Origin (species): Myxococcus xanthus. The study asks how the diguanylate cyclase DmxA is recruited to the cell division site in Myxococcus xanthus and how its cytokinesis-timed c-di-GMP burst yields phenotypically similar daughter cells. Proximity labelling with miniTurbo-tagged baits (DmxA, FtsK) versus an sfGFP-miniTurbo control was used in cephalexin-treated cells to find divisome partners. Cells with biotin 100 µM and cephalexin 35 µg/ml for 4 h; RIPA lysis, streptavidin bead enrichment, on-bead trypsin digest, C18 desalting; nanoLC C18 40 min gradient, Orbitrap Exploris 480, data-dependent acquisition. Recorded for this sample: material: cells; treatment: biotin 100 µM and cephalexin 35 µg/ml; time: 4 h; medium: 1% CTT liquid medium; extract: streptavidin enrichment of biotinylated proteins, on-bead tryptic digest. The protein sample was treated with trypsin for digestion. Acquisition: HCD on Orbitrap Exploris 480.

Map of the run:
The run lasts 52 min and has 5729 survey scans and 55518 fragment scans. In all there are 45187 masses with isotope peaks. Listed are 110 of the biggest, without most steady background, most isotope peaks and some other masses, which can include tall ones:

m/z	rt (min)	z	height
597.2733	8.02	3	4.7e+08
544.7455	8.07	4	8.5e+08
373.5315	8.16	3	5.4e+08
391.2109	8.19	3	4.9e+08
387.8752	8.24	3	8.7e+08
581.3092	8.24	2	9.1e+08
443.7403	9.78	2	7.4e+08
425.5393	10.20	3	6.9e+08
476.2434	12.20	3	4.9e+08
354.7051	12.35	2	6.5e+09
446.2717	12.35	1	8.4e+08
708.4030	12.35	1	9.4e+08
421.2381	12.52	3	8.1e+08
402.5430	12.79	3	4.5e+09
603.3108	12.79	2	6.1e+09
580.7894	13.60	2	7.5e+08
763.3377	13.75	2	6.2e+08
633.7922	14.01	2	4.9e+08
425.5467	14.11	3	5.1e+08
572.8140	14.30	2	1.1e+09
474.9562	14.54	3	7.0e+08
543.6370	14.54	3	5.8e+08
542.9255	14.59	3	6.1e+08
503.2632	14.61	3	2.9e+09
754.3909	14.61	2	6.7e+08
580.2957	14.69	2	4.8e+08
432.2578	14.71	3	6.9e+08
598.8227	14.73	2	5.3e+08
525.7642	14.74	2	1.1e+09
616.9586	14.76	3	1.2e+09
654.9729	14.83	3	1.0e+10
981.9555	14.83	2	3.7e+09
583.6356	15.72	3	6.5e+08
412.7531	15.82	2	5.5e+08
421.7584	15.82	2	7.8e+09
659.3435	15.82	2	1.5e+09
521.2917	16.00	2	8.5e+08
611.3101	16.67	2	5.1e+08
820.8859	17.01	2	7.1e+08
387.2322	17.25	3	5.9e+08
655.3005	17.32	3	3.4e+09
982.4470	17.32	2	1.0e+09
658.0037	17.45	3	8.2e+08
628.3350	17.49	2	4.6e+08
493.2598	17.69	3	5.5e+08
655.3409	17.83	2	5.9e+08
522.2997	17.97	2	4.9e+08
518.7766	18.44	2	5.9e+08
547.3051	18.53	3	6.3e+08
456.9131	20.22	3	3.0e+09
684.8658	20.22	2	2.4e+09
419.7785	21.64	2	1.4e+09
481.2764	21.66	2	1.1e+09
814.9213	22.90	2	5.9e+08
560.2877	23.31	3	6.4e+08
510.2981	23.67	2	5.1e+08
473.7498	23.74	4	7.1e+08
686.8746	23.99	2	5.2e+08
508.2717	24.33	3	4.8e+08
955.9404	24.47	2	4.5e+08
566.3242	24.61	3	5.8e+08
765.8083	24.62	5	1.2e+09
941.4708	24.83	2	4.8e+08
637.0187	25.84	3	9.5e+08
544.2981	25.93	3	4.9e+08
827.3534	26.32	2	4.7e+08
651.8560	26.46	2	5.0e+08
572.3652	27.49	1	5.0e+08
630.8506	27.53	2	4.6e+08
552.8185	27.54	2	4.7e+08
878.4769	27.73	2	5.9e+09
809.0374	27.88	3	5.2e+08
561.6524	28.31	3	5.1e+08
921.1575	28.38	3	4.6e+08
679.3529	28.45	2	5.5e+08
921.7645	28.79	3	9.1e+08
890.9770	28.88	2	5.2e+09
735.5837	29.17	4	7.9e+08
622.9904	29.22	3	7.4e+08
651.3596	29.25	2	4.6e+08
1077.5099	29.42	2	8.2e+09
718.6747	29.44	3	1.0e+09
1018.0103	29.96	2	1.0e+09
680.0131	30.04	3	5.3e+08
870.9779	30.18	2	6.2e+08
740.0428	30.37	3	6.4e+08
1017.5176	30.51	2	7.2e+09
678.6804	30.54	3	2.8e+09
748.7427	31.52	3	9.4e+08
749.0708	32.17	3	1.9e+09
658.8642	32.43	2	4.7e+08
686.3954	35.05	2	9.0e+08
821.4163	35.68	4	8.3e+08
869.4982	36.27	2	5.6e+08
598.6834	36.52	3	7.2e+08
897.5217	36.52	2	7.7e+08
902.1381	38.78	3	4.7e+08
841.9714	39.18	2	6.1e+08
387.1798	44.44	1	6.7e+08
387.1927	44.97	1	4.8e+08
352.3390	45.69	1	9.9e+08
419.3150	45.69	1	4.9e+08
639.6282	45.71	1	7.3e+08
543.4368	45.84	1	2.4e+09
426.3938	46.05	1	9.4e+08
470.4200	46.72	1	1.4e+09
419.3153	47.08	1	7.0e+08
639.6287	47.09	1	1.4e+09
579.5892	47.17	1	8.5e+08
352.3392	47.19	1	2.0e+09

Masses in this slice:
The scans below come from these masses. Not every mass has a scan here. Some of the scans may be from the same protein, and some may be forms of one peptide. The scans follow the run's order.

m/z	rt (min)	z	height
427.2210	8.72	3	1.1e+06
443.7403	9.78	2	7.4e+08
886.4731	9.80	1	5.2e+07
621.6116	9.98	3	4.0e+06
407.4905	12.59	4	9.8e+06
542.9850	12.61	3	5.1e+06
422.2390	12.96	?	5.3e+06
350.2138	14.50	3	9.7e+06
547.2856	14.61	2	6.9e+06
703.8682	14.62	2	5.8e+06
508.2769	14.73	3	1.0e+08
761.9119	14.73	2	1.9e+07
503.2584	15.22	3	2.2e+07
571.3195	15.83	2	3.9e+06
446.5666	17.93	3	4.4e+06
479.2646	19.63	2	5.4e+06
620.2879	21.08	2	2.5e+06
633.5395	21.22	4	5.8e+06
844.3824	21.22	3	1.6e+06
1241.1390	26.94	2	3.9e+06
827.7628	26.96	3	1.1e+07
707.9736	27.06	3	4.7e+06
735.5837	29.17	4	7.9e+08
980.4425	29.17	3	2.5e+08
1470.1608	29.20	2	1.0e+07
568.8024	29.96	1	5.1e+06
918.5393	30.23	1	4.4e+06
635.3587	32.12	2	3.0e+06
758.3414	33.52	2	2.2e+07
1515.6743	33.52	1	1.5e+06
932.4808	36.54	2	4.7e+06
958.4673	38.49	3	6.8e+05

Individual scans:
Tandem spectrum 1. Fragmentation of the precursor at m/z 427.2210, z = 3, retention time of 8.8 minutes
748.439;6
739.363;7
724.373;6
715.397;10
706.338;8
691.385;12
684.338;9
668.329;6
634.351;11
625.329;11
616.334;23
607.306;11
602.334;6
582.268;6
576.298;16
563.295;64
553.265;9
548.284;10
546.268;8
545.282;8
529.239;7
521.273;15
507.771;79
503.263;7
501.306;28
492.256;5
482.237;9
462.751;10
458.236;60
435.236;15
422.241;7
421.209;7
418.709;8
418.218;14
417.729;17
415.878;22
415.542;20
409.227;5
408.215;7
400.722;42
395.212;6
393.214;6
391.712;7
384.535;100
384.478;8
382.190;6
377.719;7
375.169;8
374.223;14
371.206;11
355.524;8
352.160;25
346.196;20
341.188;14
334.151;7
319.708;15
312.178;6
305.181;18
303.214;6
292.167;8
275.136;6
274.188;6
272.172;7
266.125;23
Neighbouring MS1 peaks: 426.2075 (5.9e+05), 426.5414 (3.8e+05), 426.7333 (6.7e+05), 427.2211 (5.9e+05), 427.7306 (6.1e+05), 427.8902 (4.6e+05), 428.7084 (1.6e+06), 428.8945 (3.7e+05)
Assignment: GAHVDVSRPEGR (fairly confident)
Peak labels: b3 (266.125) | y10^3+ (384.535) | y7-18^2+ (391.712) | y7^2+ (400.722) | y11^3+ (408.215) | y4 (458.236) | y9^2+ (507.771) | y10^2+ (576.298) | y6-17 (684.338)
Apparently also in the isolation window: HVDPVTGK (2+, m/z 426.73): y3 (305.181) | b3 (352.160) | y5 (501.306) | b5 (548.284) | y6 (616.334) | y7 (715.397)

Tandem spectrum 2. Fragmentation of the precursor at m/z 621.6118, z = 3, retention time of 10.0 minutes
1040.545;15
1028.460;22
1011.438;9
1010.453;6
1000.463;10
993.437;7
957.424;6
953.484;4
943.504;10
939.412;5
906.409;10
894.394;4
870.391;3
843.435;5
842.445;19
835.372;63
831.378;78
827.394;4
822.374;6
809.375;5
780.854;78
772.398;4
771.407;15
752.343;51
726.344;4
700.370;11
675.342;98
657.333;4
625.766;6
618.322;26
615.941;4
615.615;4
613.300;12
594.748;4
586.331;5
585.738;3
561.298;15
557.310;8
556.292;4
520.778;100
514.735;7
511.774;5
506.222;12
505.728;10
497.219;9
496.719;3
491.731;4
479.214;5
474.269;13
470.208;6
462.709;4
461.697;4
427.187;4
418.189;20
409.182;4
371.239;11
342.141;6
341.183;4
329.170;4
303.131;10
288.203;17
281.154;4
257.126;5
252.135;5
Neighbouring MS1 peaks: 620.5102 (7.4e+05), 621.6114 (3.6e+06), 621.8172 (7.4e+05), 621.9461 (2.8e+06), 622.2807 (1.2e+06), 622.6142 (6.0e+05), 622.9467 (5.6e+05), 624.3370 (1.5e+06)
Assignment: SNTGPRPC(cam)SAC(cam)GGSGELR (confident)
Peak labels: y5^2+ (281.154) | y2 (288.203) | b3 (303.131) | y7-18^2+ (329.170) | b4-18 (342.141) | y8-18^2+ (409.182) | y8^2+ (418.189) | b8-17^2+ (427.187) | b9-18^2+ (470.208) | y4 (474.269) | b9^2+ (479.214) | y10^2+ (497.219) | b10-18^2+ (505.728) | b10-17^2+ (506.222) | b10^2+ (514.735) | y5 (561.298) | b11-18^2+ (585.738) | b11^2+ (594.748) | b6 (613.300) | precursor-18^3+ (615.615) | precursor-17^3+ (615.941) | y6 (618.322) | y12^2+ (625.766) | y7-18 (657.333) | y7 (675.342) | y14^2+ (752.343) | y15^2+ (780.854) | y16-18^2+ (822.374) | y16^2+ (831.378) | y8 (835.372) | b8 (870.391) | y9 (906.409) | b9-18 (939.412) | b9 (957.424) | y10 (993.437) | a10 (1000.463) | b10-18 (1010.453) | b10-17 (1011.438) | b10 (1028.460)

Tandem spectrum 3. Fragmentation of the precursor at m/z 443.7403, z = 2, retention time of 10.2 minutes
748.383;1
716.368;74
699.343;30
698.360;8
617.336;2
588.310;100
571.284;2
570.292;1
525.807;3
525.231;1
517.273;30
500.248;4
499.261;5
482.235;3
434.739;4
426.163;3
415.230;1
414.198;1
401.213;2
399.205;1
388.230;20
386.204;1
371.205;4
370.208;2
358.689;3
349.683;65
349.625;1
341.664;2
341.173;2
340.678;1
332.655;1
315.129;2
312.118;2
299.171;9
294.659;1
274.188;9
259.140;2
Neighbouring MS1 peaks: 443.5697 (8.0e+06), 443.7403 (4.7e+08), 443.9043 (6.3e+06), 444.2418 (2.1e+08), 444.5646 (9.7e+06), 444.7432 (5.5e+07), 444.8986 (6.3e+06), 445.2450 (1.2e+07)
Assignment: GLQAENVR (confident)
Peak labels: y4^2+ (259.140) | y2 (274.188) | y5^2+ (294.659) | b3 (299.171) | internal AEN (315.129) | y6-18^2+ (349.683) | y6^2+ (358.689) | b4 (370.208) | y3-17 (371.205) | y3 (388.230) | internal AENV (414.198) | y7^2+ (415.230) | precursor-18^2+ (434.739) | y4-18 (499.261) | y4-17 (500.248) | y4 (517.273) | y5-17 (571.284) | y5 (588.310) | y6-18 (698.360) | y6-17 (699.343) | y6 (716.368)

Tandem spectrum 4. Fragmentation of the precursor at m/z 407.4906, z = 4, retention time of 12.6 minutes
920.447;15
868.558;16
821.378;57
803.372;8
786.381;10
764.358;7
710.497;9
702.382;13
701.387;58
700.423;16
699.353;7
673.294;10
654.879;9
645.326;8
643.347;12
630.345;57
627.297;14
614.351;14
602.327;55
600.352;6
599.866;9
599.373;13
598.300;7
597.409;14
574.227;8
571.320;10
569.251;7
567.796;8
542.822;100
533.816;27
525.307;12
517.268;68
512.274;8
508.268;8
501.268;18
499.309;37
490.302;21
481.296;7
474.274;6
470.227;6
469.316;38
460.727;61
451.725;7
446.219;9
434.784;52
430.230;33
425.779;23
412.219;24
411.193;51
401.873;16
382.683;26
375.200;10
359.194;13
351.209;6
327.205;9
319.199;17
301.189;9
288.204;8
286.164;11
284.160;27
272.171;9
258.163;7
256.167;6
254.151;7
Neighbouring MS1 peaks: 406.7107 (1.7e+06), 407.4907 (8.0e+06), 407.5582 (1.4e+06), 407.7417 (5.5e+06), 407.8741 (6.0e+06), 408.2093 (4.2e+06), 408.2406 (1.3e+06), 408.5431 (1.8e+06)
Assignment: LTSQISEGTLKPKPK (confident)
Peak labels: b3-18 (284.160) | b4-18 (412.219) | y8-18^2+ (425.779) | b4 (430.230) | y8^2+ (434.784) | y4 (469.316) | y9-18^2+ (490.302) | y9^2+ (499.309) | b5-18 (525.307) | y10-18^2+ (533.816) | y10^2+ (542.822) | b11-17^2+ (571.320) | y5 (597.409) | y11^2+ (599.373) | b6 (630.345) | y12-17^2+ (654.879) | y6 (710.497) | y8 (868.558)

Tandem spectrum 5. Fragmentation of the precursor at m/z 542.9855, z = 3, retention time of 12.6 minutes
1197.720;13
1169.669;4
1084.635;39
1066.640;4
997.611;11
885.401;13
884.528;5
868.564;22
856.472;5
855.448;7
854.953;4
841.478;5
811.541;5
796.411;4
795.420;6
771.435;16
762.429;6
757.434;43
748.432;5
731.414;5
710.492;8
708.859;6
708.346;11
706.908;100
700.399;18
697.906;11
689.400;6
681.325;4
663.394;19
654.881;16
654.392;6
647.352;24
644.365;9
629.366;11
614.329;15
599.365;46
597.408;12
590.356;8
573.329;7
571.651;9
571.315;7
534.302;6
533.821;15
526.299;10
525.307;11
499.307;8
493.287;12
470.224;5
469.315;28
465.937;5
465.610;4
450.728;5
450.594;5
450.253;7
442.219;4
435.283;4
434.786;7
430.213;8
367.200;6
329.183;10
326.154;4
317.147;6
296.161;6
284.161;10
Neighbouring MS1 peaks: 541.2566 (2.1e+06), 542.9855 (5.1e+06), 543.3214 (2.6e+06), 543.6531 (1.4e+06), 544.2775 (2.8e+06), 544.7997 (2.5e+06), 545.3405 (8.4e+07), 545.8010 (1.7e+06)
Same neutral mass as scan 4, in a different charge state and at about the same time. Shared peaks include that scan's y4, y5, y6, y8, y8^2+, y9^2+ and y11^2+.
Assignment: LTSQISEGTLKPKPK (confident)
Peak labels: b3-18 (284.161) | internal TSQ (317.147) | internal SQI (329.183) | y8^2+ (434.786) | y4 (469.315) | y9^2+ (499.307) | b5-18 (525.307) | y10-18^2+ (533.821) | b11-17^2+ (571.315) | y11-18^2+ (590.356) | y5 (597.408) | y11^2+ (599.365) | y12-18^2+ (654.392) | y12-17^2+ (654.881) | y12^2+ (663.394) | y13-18^2+ (697.906) | y13^2+ (706.908) | y6 (710.492) | y14-18^2+ (748.432) | y14^2+ (757.434) | y7 (811.541) | y8 (868.564) | y9 (997.611) | y10 (1084.635) | y11 (1197.720)

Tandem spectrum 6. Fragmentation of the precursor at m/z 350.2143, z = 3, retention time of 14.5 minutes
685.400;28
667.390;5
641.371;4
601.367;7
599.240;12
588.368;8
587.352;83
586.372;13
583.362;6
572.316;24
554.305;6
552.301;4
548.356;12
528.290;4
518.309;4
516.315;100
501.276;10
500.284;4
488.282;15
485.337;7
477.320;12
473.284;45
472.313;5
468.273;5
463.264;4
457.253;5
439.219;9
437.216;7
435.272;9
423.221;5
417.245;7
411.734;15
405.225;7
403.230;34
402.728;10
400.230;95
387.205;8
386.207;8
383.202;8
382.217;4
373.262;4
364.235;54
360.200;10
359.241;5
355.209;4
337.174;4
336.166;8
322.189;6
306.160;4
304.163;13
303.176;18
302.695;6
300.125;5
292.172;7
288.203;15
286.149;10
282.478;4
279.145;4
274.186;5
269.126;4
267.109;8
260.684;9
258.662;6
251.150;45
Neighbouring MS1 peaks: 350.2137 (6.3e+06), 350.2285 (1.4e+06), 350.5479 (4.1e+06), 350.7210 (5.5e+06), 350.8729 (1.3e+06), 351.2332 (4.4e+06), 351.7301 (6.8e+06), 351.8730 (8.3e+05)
Assignment: IIHIATPQR (confident)
Peak labels: y2-17 (286.149) | y2 (303.176) | internal HIA (322.189) | b3 (364.235) | y3-18 (382.217) | y3-17 (383.202) | y3 (400.230) | y7-18^2+ (402.728) | y7^2+ (411.734) | internal IHIA (435.272) | y8^2+ (468.273) | b4 (477.320) | y4 (501.276) | b5 (548.356) | y5-18 (554.305) | y5 (572.316) | y6-18 (667.390) | y6 (685.400)

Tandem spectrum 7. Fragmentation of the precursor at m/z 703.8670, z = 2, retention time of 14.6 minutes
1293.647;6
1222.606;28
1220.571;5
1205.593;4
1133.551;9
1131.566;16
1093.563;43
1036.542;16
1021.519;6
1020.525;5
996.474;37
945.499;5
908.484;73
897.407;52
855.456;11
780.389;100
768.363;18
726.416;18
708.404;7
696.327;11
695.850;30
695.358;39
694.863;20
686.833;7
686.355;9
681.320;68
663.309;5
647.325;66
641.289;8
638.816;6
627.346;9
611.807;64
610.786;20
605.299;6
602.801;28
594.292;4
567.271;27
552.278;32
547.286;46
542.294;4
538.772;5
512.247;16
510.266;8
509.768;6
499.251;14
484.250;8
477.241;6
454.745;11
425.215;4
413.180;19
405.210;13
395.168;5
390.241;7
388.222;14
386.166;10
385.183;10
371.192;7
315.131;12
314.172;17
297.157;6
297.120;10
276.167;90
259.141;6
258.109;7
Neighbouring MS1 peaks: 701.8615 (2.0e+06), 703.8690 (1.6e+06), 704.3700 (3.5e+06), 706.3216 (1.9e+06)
Assignment: LAEGQKVEFETR (confident)
Peak labels: internal AEG (258.109) | y2-17 (259.141) | y2 (276.167) | internal EGQ-18 (297.120) | b3 (314.172) | internal EGQ (315.131) | b4 (371.192) | internal AEGQ (386.166) | y3 (405.210) | y7^2+ (454.745) | b5 (499.251) | y8-18^2+ (509.768) | y8-17^2+ (510.266) | y9-17^2+ (538.772) | y9^2+ (547.286) | y4 (552.278) | y10-18^2+ (602.801) | y10^2+ (611.807) | b6 (627.346) | y11-17^2+ (638.816) | y11^2+ (647.325) | y5-18 (663.309) | y5 (681.320) | precursor-18^2+ (694.863) | precursor-17^2+ (695.358) | b7-18 (708.404) | b7 (726.416) | y6 (780.389) | b8 (855.456) | y7 (908.484) | y8 (1036.542) | y9 (1093.563) | b10 (1131.566) | y10 (1222.606) | y11 (1293.647)

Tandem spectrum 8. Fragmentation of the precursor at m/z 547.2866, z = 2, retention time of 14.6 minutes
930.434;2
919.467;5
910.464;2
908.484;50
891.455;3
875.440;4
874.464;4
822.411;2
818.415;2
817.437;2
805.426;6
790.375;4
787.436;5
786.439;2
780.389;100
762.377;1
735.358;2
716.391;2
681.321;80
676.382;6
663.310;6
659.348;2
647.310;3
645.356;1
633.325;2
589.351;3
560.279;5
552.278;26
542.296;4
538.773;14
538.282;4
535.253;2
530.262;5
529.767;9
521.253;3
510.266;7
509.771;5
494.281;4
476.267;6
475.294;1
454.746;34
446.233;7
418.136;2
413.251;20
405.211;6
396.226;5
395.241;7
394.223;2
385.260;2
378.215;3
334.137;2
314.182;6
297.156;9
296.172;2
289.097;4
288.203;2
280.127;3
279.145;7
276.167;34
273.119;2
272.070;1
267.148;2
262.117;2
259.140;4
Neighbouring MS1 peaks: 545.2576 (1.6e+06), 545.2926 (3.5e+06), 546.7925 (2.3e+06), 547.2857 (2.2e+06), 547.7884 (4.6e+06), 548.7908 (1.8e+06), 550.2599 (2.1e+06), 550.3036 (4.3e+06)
Relative to scan 7, this peptide measures about 313.16 Da lighter. The two peak together, so the shorter may have broken off the longer in the ion source. Recurring here: scan 7's y2, y3, y4, y5, y6, y7 and y7^2+. Shifted by that mass: that scan's b6 to 314.182 (b3 here), b7 to 413.251 (b4 here), b8 to 542.296 (b5 here).
Assignment: GQKVEFETR (confident)
Peak labels: y2-17 (259.140) | y2 (276.167) | b3-18 (296.172) | b3-17 (297.156) | b3 (314.182) | b4-18 (395.241) | b4-17 (396.226) | y3 (405.211) | b4 (413.251) | y7-17^2+ (446.233) | y7^2+ (454.746) | y8-18^2+ (509.771) | y8-17^2+ (510.266) | y4-17 (535.253) | precursor-18^2+ (538.282) | precursor-17^2+ (538.773) | b5 (542.296) | y4 (552.278) | y5-18 (663.310) | y5 (681.321) | y6-18 (762.377) | y6 (780.389) | y7-17 (891.455) | y7 (908.484)

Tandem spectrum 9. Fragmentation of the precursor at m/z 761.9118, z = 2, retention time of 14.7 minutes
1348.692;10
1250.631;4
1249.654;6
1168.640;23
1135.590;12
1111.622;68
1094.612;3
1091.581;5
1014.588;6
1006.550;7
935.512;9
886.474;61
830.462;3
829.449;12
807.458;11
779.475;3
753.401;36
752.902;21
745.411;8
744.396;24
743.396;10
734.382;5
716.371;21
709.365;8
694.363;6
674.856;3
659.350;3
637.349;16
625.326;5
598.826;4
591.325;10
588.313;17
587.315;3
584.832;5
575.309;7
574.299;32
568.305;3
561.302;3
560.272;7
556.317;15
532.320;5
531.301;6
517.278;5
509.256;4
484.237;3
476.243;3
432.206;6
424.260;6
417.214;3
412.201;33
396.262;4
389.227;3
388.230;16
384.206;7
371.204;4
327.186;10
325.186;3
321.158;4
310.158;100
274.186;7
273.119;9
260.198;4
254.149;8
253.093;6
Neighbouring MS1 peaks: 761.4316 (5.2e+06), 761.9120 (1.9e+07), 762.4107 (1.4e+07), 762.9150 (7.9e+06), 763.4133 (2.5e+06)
Compared with scan 3, this peptide measures about 636.34 Da heavier. The peaks in common include that scan's y2, y3, y4, y5 and y6. Moved by the same mass: that scan's b3 to 935.512 (b7 here), b4 to 1006.550 (b8 here).
Assignment: K(bio)GPKGLQAENVR (fairly confident)
Peak labels: y2 (274.186) | a1 (327.186) | y3-17 (371.204) | a2 (384.206) | y3 (388.230) | internal PKGL (396.262) | b2 (412.201) | b3 (509.256) | y4 (517.278) | y10^2+ (556.317) | b9^2+ (568.305) | y11^2+ (584.832) | y5 (588.313) | b10^2+ (625.326) | b4 (637.349) | b11^2+ (674.856) | b5 (694.363) | y6 (716.371) | precursor-18^2+ (752.902) | precursor-17^2+ (753.401) | b6 (807.458) | y7 (829.449) | y8 (886.474) | b7 (935.512) | b8 (1006.550) | y9 (1014.588) | y10-17 (1094.612) | y10 (1111.622) | b9 (1135.590) | y11 (1168.640) | b10 (1249.654) | b11 (1348.692)

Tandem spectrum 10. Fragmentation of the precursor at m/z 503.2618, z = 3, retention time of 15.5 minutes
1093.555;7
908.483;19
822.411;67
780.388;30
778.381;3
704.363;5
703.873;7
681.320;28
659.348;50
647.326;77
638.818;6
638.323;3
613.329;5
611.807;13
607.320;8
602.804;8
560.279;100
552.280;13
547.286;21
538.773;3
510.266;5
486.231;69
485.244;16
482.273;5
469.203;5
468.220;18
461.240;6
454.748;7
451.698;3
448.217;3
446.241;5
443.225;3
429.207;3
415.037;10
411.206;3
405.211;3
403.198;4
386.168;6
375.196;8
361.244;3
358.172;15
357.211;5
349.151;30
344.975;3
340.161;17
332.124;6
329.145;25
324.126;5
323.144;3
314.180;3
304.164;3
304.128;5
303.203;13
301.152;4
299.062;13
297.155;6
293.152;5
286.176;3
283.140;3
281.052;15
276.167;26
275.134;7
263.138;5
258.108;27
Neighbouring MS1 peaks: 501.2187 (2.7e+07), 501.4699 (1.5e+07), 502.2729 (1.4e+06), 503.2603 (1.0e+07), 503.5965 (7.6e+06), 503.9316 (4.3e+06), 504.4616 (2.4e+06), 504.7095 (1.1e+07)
Compared with scan 7, this peptide measures about 101.04 Da heavier. The peaks in common include scan 7's y5, y6, y7, y7^2+, y9, y9^2+, y10^2+ and y11^2+.
Assignment: TLAEGQKVEFETR (confident)
Peak labels: internal AEG (258.108) | y2 (276.167) | b3 (286.176) | internal GQK (314.180) | internal KVE (357.211) | internal AEGQ (386.168) | y3 (405.211) | internal EGQK (443.225) | y7^2+ (454.748) | y8-17^2+ (510.266) | y9-17^2+ (538.773) | y9^2+ (547.286) | y4 (552.280) | y10-18^2+ (602.804) | y10^2+ (611.807) | y11-18^2+ (638.323) | y11-17^2+ (638.818) | y11^2+ (647.326) | y5 (681.320) | y12^2+ (703.873) | y6 (780.388) | y7 (908.483) | y9 (1093.555)

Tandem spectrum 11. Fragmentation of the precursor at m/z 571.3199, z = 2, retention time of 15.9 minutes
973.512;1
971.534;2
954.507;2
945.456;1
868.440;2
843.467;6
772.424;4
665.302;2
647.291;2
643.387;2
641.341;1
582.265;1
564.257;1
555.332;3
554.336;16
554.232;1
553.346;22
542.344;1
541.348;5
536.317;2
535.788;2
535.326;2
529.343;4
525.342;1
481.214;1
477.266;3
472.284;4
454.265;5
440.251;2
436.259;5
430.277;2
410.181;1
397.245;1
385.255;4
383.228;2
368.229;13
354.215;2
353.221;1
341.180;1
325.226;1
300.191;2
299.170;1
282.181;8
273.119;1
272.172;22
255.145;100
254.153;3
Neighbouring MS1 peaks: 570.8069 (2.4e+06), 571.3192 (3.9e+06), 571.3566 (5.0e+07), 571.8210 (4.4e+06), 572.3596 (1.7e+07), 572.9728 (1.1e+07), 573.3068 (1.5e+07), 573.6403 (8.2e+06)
Compared with scan 3, the neutral mass is about 255.16 Da heavier. Recurring here: that scan's b3. Shifted by that mass: scan 3's y2 to 529.343 (y5 here), y3 to 643.387 (y6 here), y4 to 772.424 (y7 here), y5 to 843.467 (y8 here), y6 to 971.534 (y9 here).
Assignment: GLQAENVRVVG (fairly confident)
Peak labels: b3 (299.170) | y4 (430.277) | y9-18^2+ (477.266) | y5 (529.343) | y6 (643.387) | y7 (772.424) | y8 (843.467) | y9-17 (954.507) | y9 (971.534)

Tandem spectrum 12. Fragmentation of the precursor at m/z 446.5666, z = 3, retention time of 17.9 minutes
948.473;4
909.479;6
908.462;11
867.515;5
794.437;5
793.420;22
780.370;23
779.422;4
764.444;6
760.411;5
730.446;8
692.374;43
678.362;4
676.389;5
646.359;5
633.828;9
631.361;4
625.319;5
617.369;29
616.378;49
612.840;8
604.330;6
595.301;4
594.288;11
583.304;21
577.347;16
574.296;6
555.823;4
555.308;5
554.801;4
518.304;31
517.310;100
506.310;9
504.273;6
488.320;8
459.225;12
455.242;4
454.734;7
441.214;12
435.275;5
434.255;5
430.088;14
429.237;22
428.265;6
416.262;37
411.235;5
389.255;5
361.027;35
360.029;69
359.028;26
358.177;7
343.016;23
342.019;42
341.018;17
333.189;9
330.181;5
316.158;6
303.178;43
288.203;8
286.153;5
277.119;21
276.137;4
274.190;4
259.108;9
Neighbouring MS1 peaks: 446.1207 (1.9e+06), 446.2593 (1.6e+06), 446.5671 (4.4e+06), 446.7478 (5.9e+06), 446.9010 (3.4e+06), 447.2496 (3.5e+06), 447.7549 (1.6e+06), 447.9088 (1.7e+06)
Assignment: ATGTVKWFNDAK (fairly confident)
Peak labels: y7^2+ (454.734) | y8^2+ (504.273) | y9^2+ (554.801) | y10-18^2+ (574.296) | y10^2+ (583.304) | y5 (594.288) | y11-17^2+ (625.319) | y11^2+ (633.828) | y6 (780.370) | y7 (908.462)
Apparently also in the isolation window: EFVTLAGR (2+, m/z 446.75): b2 (277.119) | y3 (303.178) | y4 (416.262) | y5 (517.310) | y6 (616.378)

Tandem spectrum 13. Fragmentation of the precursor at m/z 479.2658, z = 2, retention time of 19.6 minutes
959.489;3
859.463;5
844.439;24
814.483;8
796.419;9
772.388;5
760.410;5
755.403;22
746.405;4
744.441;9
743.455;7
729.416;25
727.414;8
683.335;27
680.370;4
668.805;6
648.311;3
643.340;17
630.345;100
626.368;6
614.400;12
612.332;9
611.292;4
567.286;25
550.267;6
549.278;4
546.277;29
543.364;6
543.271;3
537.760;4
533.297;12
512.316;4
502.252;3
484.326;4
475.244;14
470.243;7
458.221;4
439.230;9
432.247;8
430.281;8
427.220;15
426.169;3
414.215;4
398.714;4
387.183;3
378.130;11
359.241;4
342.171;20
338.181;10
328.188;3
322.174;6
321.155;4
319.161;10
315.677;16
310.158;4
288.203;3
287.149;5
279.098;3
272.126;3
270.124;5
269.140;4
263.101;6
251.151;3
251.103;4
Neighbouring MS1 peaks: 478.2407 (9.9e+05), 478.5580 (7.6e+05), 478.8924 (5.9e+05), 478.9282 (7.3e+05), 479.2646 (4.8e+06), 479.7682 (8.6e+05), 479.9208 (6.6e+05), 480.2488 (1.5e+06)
Assignment: IDVPTLDGK (confident)
Peak labels: y6^2+ (315.677) | y3 (319.161) | b3 (328.188) | y8-17^2+ (414.215) | internal PTLD (427.220) | y4 (432.247) | y5 (533.297) | y6-18 (612.332) | y6 (630.345) | y7 (729.416) | y8 (844.439)

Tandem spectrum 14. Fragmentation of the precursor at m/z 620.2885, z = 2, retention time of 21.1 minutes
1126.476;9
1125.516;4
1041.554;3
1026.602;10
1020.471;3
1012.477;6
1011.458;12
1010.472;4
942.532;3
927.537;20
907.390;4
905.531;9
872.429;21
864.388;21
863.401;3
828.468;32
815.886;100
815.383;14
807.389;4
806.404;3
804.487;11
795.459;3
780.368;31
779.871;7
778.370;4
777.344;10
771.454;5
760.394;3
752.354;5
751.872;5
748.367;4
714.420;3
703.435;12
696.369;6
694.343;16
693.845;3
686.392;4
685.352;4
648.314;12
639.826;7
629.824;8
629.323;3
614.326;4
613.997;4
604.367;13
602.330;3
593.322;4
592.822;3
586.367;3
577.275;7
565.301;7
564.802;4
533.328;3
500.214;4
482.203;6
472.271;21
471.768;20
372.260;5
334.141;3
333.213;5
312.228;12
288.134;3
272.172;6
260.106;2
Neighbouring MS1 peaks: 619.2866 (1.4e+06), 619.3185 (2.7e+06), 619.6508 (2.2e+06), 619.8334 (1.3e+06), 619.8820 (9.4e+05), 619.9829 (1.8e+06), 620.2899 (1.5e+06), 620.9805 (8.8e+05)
Assignment: LDFSEAC(cam)RIE (fairly confident)
Peak labels: y4 (577.275) | y5 (648.314) | y6 (777.344) | y7 (864.388) | y8 (1011.458) | y9 (1126.476)

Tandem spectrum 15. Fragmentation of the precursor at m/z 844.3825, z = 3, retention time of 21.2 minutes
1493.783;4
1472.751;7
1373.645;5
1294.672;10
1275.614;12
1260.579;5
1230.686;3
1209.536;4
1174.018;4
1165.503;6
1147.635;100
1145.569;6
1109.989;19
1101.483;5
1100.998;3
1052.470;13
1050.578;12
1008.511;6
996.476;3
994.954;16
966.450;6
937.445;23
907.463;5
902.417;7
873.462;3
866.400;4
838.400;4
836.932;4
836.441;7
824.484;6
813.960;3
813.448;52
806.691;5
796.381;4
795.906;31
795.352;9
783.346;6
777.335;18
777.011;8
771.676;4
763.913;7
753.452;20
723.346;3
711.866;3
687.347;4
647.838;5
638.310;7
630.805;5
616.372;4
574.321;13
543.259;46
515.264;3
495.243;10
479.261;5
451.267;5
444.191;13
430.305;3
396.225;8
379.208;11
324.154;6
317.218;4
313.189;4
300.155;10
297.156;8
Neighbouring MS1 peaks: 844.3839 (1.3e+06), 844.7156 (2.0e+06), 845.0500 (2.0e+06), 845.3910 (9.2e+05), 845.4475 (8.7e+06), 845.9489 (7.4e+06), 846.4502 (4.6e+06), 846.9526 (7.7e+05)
Assignment: IAQDDGGADVFC(cam)HHTAIQTDGFR (confident)
Peak labels: b3 (313.189) | y3 (379.208) | y6 (723.346) | y22^3+ (806.691) | y7 (836.441) | y15^2+ (902.417) | y8 (907.463) | y17^2+ (966.450) | y18^2+ (994.954) | y9 (1008.511) | y19^2+ (1052.470) | y20-18^2+ (1100.998) | y20-17^2+ (1101.483) | y20^2+ (1109.989) | y10 (1145.569) | y21-17^2+ (1165.503) | y21^2+ (1174.018) | y22^2+ (1209.536)

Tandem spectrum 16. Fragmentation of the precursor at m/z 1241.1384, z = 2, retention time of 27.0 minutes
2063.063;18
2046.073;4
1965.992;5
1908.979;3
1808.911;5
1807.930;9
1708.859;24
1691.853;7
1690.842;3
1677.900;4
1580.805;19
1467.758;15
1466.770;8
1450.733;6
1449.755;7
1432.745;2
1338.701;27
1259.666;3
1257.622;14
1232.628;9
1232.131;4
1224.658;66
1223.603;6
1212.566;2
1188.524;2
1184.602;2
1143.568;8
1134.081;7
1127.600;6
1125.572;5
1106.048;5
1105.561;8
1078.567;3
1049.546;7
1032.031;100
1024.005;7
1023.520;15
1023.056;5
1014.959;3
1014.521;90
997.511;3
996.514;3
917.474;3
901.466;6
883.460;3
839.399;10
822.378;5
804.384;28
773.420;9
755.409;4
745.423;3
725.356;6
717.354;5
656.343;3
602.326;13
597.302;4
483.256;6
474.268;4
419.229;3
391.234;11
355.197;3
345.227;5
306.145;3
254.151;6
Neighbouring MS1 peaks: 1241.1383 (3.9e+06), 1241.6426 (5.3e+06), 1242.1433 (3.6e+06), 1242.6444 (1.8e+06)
Assignment: ITGFPGTVQNQNPLPISDQEVAR (confident)
Peak labels: b3-18 (254.151) | internal TGF (306.145) | y3 (345.227) | internal PGTV (355.197) | a4 (391.234) | b4 (419.229) | y4 (474.268) | internal PGTVQ (483.256) | internal PGTVQN (597.302) | y5 (602.326) | b7-18 (656.343) | y6 (717.354) | a8 (745.423) | b8-18 (755.409) | b8 (773.420) | y7 (804.384) | b9-18 (883.460) | y8 (917.474) | y9-18 (996.514) | b10-18 (997.511) | y9 (1014.521) | y19-17^2+ (1023.520) | y19^2+ (1032.031) | y20^2+ (1105.561) | b11-18 (1125.572) | y10 (1127.600) | y21^2+ (1134.081) | b11 (1143.568) | y22^2+ (1184.602) | y11 (1224.658) | precursor-18^2+ (1232.131) | precursor-17^2+ (1232.628) | b12 (1257.622) | y12 (1338.701) | b14-18 (1449.755) | b14-17 (1450.733) | y13 (1466.770) | b14 (1467.758) | y14 (1580.805) | b16 (1677.900) | y15-18 (1690.842) | y15 (1708.859) | y16 (1807.930) | y17 (1908.979) | y18 (1965.992) | y19 (2063.063)

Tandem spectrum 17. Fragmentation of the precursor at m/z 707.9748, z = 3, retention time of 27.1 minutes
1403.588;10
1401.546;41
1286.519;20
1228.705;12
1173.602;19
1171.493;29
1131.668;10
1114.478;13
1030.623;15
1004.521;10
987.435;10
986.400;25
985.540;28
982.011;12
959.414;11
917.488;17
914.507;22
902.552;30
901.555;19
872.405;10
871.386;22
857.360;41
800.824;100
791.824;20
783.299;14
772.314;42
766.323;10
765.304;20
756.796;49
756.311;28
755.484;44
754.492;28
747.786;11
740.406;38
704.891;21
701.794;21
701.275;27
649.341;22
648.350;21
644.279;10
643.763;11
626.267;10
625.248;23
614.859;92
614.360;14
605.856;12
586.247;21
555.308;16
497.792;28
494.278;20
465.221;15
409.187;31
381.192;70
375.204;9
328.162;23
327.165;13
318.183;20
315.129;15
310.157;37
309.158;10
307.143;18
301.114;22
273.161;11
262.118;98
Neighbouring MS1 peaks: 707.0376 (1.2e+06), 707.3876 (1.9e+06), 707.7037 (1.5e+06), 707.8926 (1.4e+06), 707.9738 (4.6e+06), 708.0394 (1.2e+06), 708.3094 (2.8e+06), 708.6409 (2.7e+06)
Assignment: GFGFIAQDDGGADVFC(cam)HHTA (confident)
Peak labels: b3 (262.118) | internal DGGA (301.114) | internal AQD (315.129) | internal GFI (318.183) | y3 (328.162) | a4 (381.192) | b4 (409.187) | y4 (465.221) | y11^2+ (586.247) | y5 (625.248) | y12^2+ (643.763) | y13^2+ (701.275) | y14-17^2+ (756.796) | y14^2+ (765.304) | y6 (772.314) | y15-18^2+ (791.824) | y15^2+ (800.824) | y16^2+ (857.360) | y7 (871.386) | y18^2+ (959.414) | y10 (1114.478) | y11 (1171.493) | y12 (1286.519) | y13 (1401.546)

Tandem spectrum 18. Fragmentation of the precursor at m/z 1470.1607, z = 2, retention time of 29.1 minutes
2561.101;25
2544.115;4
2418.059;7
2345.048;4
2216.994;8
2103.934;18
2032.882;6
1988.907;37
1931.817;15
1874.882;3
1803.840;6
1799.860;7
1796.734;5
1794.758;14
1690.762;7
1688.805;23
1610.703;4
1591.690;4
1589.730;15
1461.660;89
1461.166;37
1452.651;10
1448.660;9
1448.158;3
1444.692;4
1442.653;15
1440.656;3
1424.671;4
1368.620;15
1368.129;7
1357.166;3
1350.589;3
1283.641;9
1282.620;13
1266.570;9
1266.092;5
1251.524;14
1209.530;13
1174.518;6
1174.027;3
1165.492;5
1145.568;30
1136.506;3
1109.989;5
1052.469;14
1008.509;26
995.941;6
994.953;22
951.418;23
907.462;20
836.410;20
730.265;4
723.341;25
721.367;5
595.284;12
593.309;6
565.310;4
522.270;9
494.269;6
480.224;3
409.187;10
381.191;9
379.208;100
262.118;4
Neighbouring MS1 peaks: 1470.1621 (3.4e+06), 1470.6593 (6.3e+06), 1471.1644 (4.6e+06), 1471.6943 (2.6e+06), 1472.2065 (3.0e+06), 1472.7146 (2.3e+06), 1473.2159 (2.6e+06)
Against scan 15, the neutral mass is about 408.18 Da heavier. The peaks in common include scan 15's y6, y8, y9, y10, y18^2+, y20^2+, y21^2+ and y22^2+. Moved by the same mass: scan 15's b3 to 721.367 (b7 here).
Assignment: GFGFIAQDDGGADVFC(cam)HHTAIQTDGFR (confident)
Peak labels: b3 (262.118) | y3 (379.208) | a4 (381.191) | b4 (409.187) | b5 (522.270) | a6 (565.310) | b6 (593.309) | y5 (595.284) | b7 (721.367) | y6 (723.341) | b8 (836.410) | y8 (907.462) | b9 (951.418) | y18^2+ (994.953) | y9 (1008.509) | b20^2+ (1052.469) | y20^2+ (1109.989) | b12 (1136.506) | y10 (1145.568) | y21-17^2+ (1165.492) | y21^2+ (1174.027) | y22^2+ (1209.530) | b13 (1251.524) | y23^2+ (1266.092) | y11 (1282.620) | b14 (1350.589) | y25^2+ (1368.129) | y25^2+ isotope (1368.620) | y12-18 (1424.671) | y12 (1442.653) | precursor-18^2+ (1461.166) | precursor-17^2+ (1461.660) | y13 (1589.730) | y14 (1688.805) | b17 (1794.758) | y15 (1803.840) | y16 (1874.882) | b18 (1931.817) | y18 (1988.907) | b19 (2032.882) | b20 (2103.934) | b21 (2216.994) | b22 (2345.048) | y22 (2418.059) | b24-17 (2544.115) | b24 (2561.101)

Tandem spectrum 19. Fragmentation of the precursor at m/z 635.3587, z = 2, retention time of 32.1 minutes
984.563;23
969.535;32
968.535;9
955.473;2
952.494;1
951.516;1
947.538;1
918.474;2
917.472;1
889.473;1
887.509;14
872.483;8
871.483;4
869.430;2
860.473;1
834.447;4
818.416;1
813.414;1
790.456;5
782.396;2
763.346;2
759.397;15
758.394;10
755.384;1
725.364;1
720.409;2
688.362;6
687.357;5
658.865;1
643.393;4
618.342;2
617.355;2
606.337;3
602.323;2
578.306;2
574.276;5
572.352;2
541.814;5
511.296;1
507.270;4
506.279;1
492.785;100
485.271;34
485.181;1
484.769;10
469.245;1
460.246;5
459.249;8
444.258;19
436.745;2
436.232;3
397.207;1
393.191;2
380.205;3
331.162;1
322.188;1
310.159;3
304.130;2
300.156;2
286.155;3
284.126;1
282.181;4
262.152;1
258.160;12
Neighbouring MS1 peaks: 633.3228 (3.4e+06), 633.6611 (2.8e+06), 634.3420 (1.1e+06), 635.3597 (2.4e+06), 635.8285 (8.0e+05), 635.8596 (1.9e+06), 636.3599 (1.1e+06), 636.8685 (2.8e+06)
Assignment: WVPPFAQGLVR (confident)
Peak labels: a2 (258.160) | b2 (286.155) | y8^2+ (444.258) | y9^2+ (492.785) | y5 (572.352) | y6 (643.393) | y7 (790.456) | y8 (887.509) | y9 (984.563)
Apparently also in the isolation window: VADLNAFAETSGFAAGFGR (3+, m/z 634.31): y4 (436.232) | y5 (507.270) | y6 (578.306) | y8 (782.396) | y9 (869.430)

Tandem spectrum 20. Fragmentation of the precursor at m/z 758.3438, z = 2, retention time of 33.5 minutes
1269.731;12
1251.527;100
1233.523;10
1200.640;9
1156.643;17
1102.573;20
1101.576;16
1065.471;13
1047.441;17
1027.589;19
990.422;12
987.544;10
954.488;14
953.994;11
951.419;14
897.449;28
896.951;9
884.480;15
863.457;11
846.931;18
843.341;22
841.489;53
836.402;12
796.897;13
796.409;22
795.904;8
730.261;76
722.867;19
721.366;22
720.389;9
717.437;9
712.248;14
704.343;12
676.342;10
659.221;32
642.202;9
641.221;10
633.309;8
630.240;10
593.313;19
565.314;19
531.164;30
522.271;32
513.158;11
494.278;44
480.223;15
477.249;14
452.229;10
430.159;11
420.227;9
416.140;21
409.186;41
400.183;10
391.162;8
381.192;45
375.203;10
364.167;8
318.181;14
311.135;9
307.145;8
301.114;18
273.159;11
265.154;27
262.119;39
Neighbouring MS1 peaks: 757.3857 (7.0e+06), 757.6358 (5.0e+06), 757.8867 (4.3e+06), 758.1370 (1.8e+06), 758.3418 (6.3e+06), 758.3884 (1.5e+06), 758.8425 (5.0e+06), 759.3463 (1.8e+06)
Relative to scan 17, this peptide measures about 606.23 Da lighter. Recurring here: scan 17's b3 and b4. Moved by the same mass: scan 17's y7 to 265.154 (y2 here).
Assignment: GFGFIAQDDGGADVF (confident)
Peak labels: b3 (262.119) | y2 (265.154) | internal DGGA (301.114) | internal GFI (318.181) | a4 (381.192) | b4 (409.186) | internal QDDG (416.140) | internal AQDD (430.159) | a5 (494.278) | b5 (522.271) | a6 (565.314) | b6 (593.313) | b7-17 (704.343) | b7 (721.366) | b8 (836.402) | b9 (951.419) | b10-18 (990.422) | b11-18 (1047.441) | b11 (1065.471) | b13-18 (1233.523) | b13 (1251.527)

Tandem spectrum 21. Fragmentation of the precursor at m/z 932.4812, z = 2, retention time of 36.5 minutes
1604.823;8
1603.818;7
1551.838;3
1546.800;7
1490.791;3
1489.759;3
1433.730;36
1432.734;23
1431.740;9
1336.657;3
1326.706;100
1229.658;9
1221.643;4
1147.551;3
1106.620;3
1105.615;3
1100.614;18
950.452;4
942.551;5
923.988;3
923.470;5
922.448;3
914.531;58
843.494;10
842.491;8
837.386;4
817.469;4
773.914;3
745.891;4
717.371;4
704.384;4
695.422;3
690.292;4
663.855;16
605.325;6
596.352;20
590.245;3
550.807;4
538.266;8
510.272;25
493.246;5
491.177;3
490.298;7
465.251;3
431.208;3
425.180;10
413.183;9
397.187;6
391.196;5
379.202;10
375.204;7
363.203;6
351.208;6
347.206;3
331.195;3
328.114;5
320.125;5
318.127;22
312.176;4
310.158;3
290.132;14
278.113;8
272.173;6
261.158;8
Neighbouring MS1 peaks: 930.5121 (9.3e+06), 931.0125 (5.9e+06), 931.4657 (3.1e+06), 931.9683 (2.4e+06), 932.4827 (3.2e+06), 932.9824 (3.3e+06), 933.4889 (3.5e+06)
Assignment: FLGGYPEWPLVDTTLR (confident)
Peak labels: b2 (261.158) | internal GGY (278.113) | internal DTT (318.127) | a4 (347.206) | b4 (375.204) | internal LGGY (391.196) | internal PEW (413.183) | y4 (490.298) | a5 (510.272) | b5 (538.266) | y9^2+ (550.807) | y5 (605.325) | y11^2+ (663.855) | y6 (704.384) | y13^2+ (773.914) | y7 (817.469) | y8 (914.531) | a8 (922.448) | precursor-18^2+ (923.470) | precursor-17^2+ (923.988) | b8 (950.452) | y9 (1100.614) | y10 (1229.658) | y11 (1326.706) | y12 (1489.759) | y13 (1546.800) | y14 (1603.818) | y14 isotope (1604.823)

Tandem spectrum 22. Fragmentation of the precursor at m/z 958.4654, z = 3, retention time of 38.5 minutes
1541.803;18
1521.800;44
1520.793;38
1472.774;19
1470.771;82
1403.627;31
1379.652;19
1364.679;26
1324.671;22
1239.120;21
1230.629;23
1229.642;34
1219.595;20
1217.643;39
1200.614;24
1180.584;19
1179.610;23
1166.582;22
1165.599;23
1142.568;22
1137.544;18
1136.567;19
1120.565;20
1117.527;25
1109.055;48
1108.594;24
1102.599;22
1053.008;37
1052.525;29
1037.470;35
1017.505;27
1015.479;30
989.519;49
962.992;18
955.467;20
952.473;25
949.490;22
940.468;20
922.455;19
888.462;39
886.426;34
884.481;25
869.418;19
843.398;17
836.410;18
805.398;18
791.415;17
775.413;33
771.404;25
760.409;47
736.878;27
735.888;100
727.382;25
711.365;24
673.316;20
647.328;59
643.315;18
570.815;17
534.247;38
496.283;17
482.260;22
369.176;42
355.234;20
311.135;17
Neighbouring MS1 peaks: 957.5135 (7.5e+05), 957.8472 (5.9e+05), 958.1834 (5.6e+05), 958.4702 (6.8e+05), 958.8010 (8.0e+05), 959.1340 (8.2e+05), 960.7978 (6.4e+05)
Assignment: none found

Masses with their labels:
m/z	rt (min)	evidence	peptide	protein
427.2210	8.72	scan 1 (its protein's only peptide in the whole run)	GAHVDVSRPEGR	NAD-binding oxidoreductase (A0AAE6FWH3) (rests on one peptide)
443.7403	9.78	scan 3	GLQAENVR	cspA
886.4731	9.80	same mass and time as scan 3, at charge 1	GLQAENVR	cspA
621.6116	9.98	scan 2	SNTGPRPC(cam)SAC(cam)GGSGELR	dnaJ
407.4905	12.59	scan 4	LTSQISEGTLKPKPK	nusG
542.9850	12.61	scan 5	LTSQISEGTLKPKPK	nusG
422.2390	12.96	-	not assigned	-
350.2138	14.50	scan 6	IIHIATPQR	Fatty acid desaturase family protein (Q1DFH6)
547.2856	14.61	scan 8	GQKVEFETR	cspA
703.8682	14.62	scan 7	LAEGQKVEFETR	cspA
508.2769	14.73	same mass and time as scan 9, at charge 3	K(bio)GPKGLQAENVR	cspA
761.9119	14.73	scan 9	K(bio)GPKGLQAENVR	cspA
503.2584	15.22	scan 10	TLAEGQKVEFETR	cspA
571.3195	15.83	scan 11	GLQAENVRVVG	cspA
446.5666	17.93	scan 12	ATGTVKWFNDAK	cspA
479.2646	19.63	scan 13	IDVPTLDGK	dnaJ
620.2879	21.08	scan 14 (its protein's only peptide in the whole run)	LDFSEAC(cam)RIE	Putative NADH dehydrogenase/NAD(P)H nitroreductase BHS09_35495 (A0AAE6G6L4) (rests on one peptide)
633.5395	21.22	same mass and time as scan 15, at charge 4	IAQDDGGADVFC(cam)HHTAIQTDGFR	cspA
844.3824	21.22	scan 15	IAQDDGGADVFC(cam)HHTAIQTDGFR	cspA
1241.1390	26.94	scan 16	ITGFPGTVQNQNPLPISDQEVAR	nusG
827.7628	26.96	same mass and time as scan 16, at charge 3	ITGFPGTVQNQNPLPISDQEVAR	nusG
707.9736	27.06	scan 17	GFGFIAQDDGGADVFC(cam)HHTA	cspA
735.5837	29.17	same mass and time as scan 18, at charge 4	GFGFIAQDDGGADVFC(cam)HHTAIQTDGFR	cspA
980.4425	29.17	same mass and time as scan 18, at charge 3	GFGFIAQDDGGADVFC(cam)HHTAIQTDGFR	cspA
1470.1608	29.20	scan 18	GFGFIAQDDGGADVFC(cam)HHTAIQTDGFR	cspA
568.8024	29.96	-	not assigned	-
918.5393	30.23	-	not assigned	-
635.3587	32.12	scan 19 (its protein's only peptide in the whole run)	WVPPFAQGLVR	Glutathione S-transferase (A0AAE6KQ57) (rests on one peptide)
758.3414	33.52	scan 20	GFGFIAQDDGGADVF	cspA
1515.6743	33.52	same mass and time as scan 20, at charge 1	GFGFIAQDDGGADVF	cspA
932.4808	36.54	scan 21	FLGGYPEWPLVDTTLR	Fatty acid desaturase family protein (Q1DFH6)
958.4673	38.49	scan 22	not assigned	-

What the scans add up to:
- Scans 2 and 13: 2 peptides of Chaperone protein DnaJ (dnaJ, A0AAE6FVR3). These scans cover residues 161-178 and 287-295 of its 375 residues.
- Scans 3, 7, 8, 9, 10, 11, 12, 15, 17, 18 and 20: 11 peptides of Cold-shock protein (cspA, Q9ZFK9). These scans cover residues 2-68 of its 68 residues.
- Scans 4, 5 and 16: 2 peptides of Transcription termination/antitermination protein NusG (nusG, Q1D7U8). These scans cover residues 85-122 of its 180 residues.
- Scans 6 and 21: 2 peptides of Fatty acid desaturase family protein (MXAN_0317, Q1DFH6). These scans cover residues 110-125 and 237-245 of its 264 residues.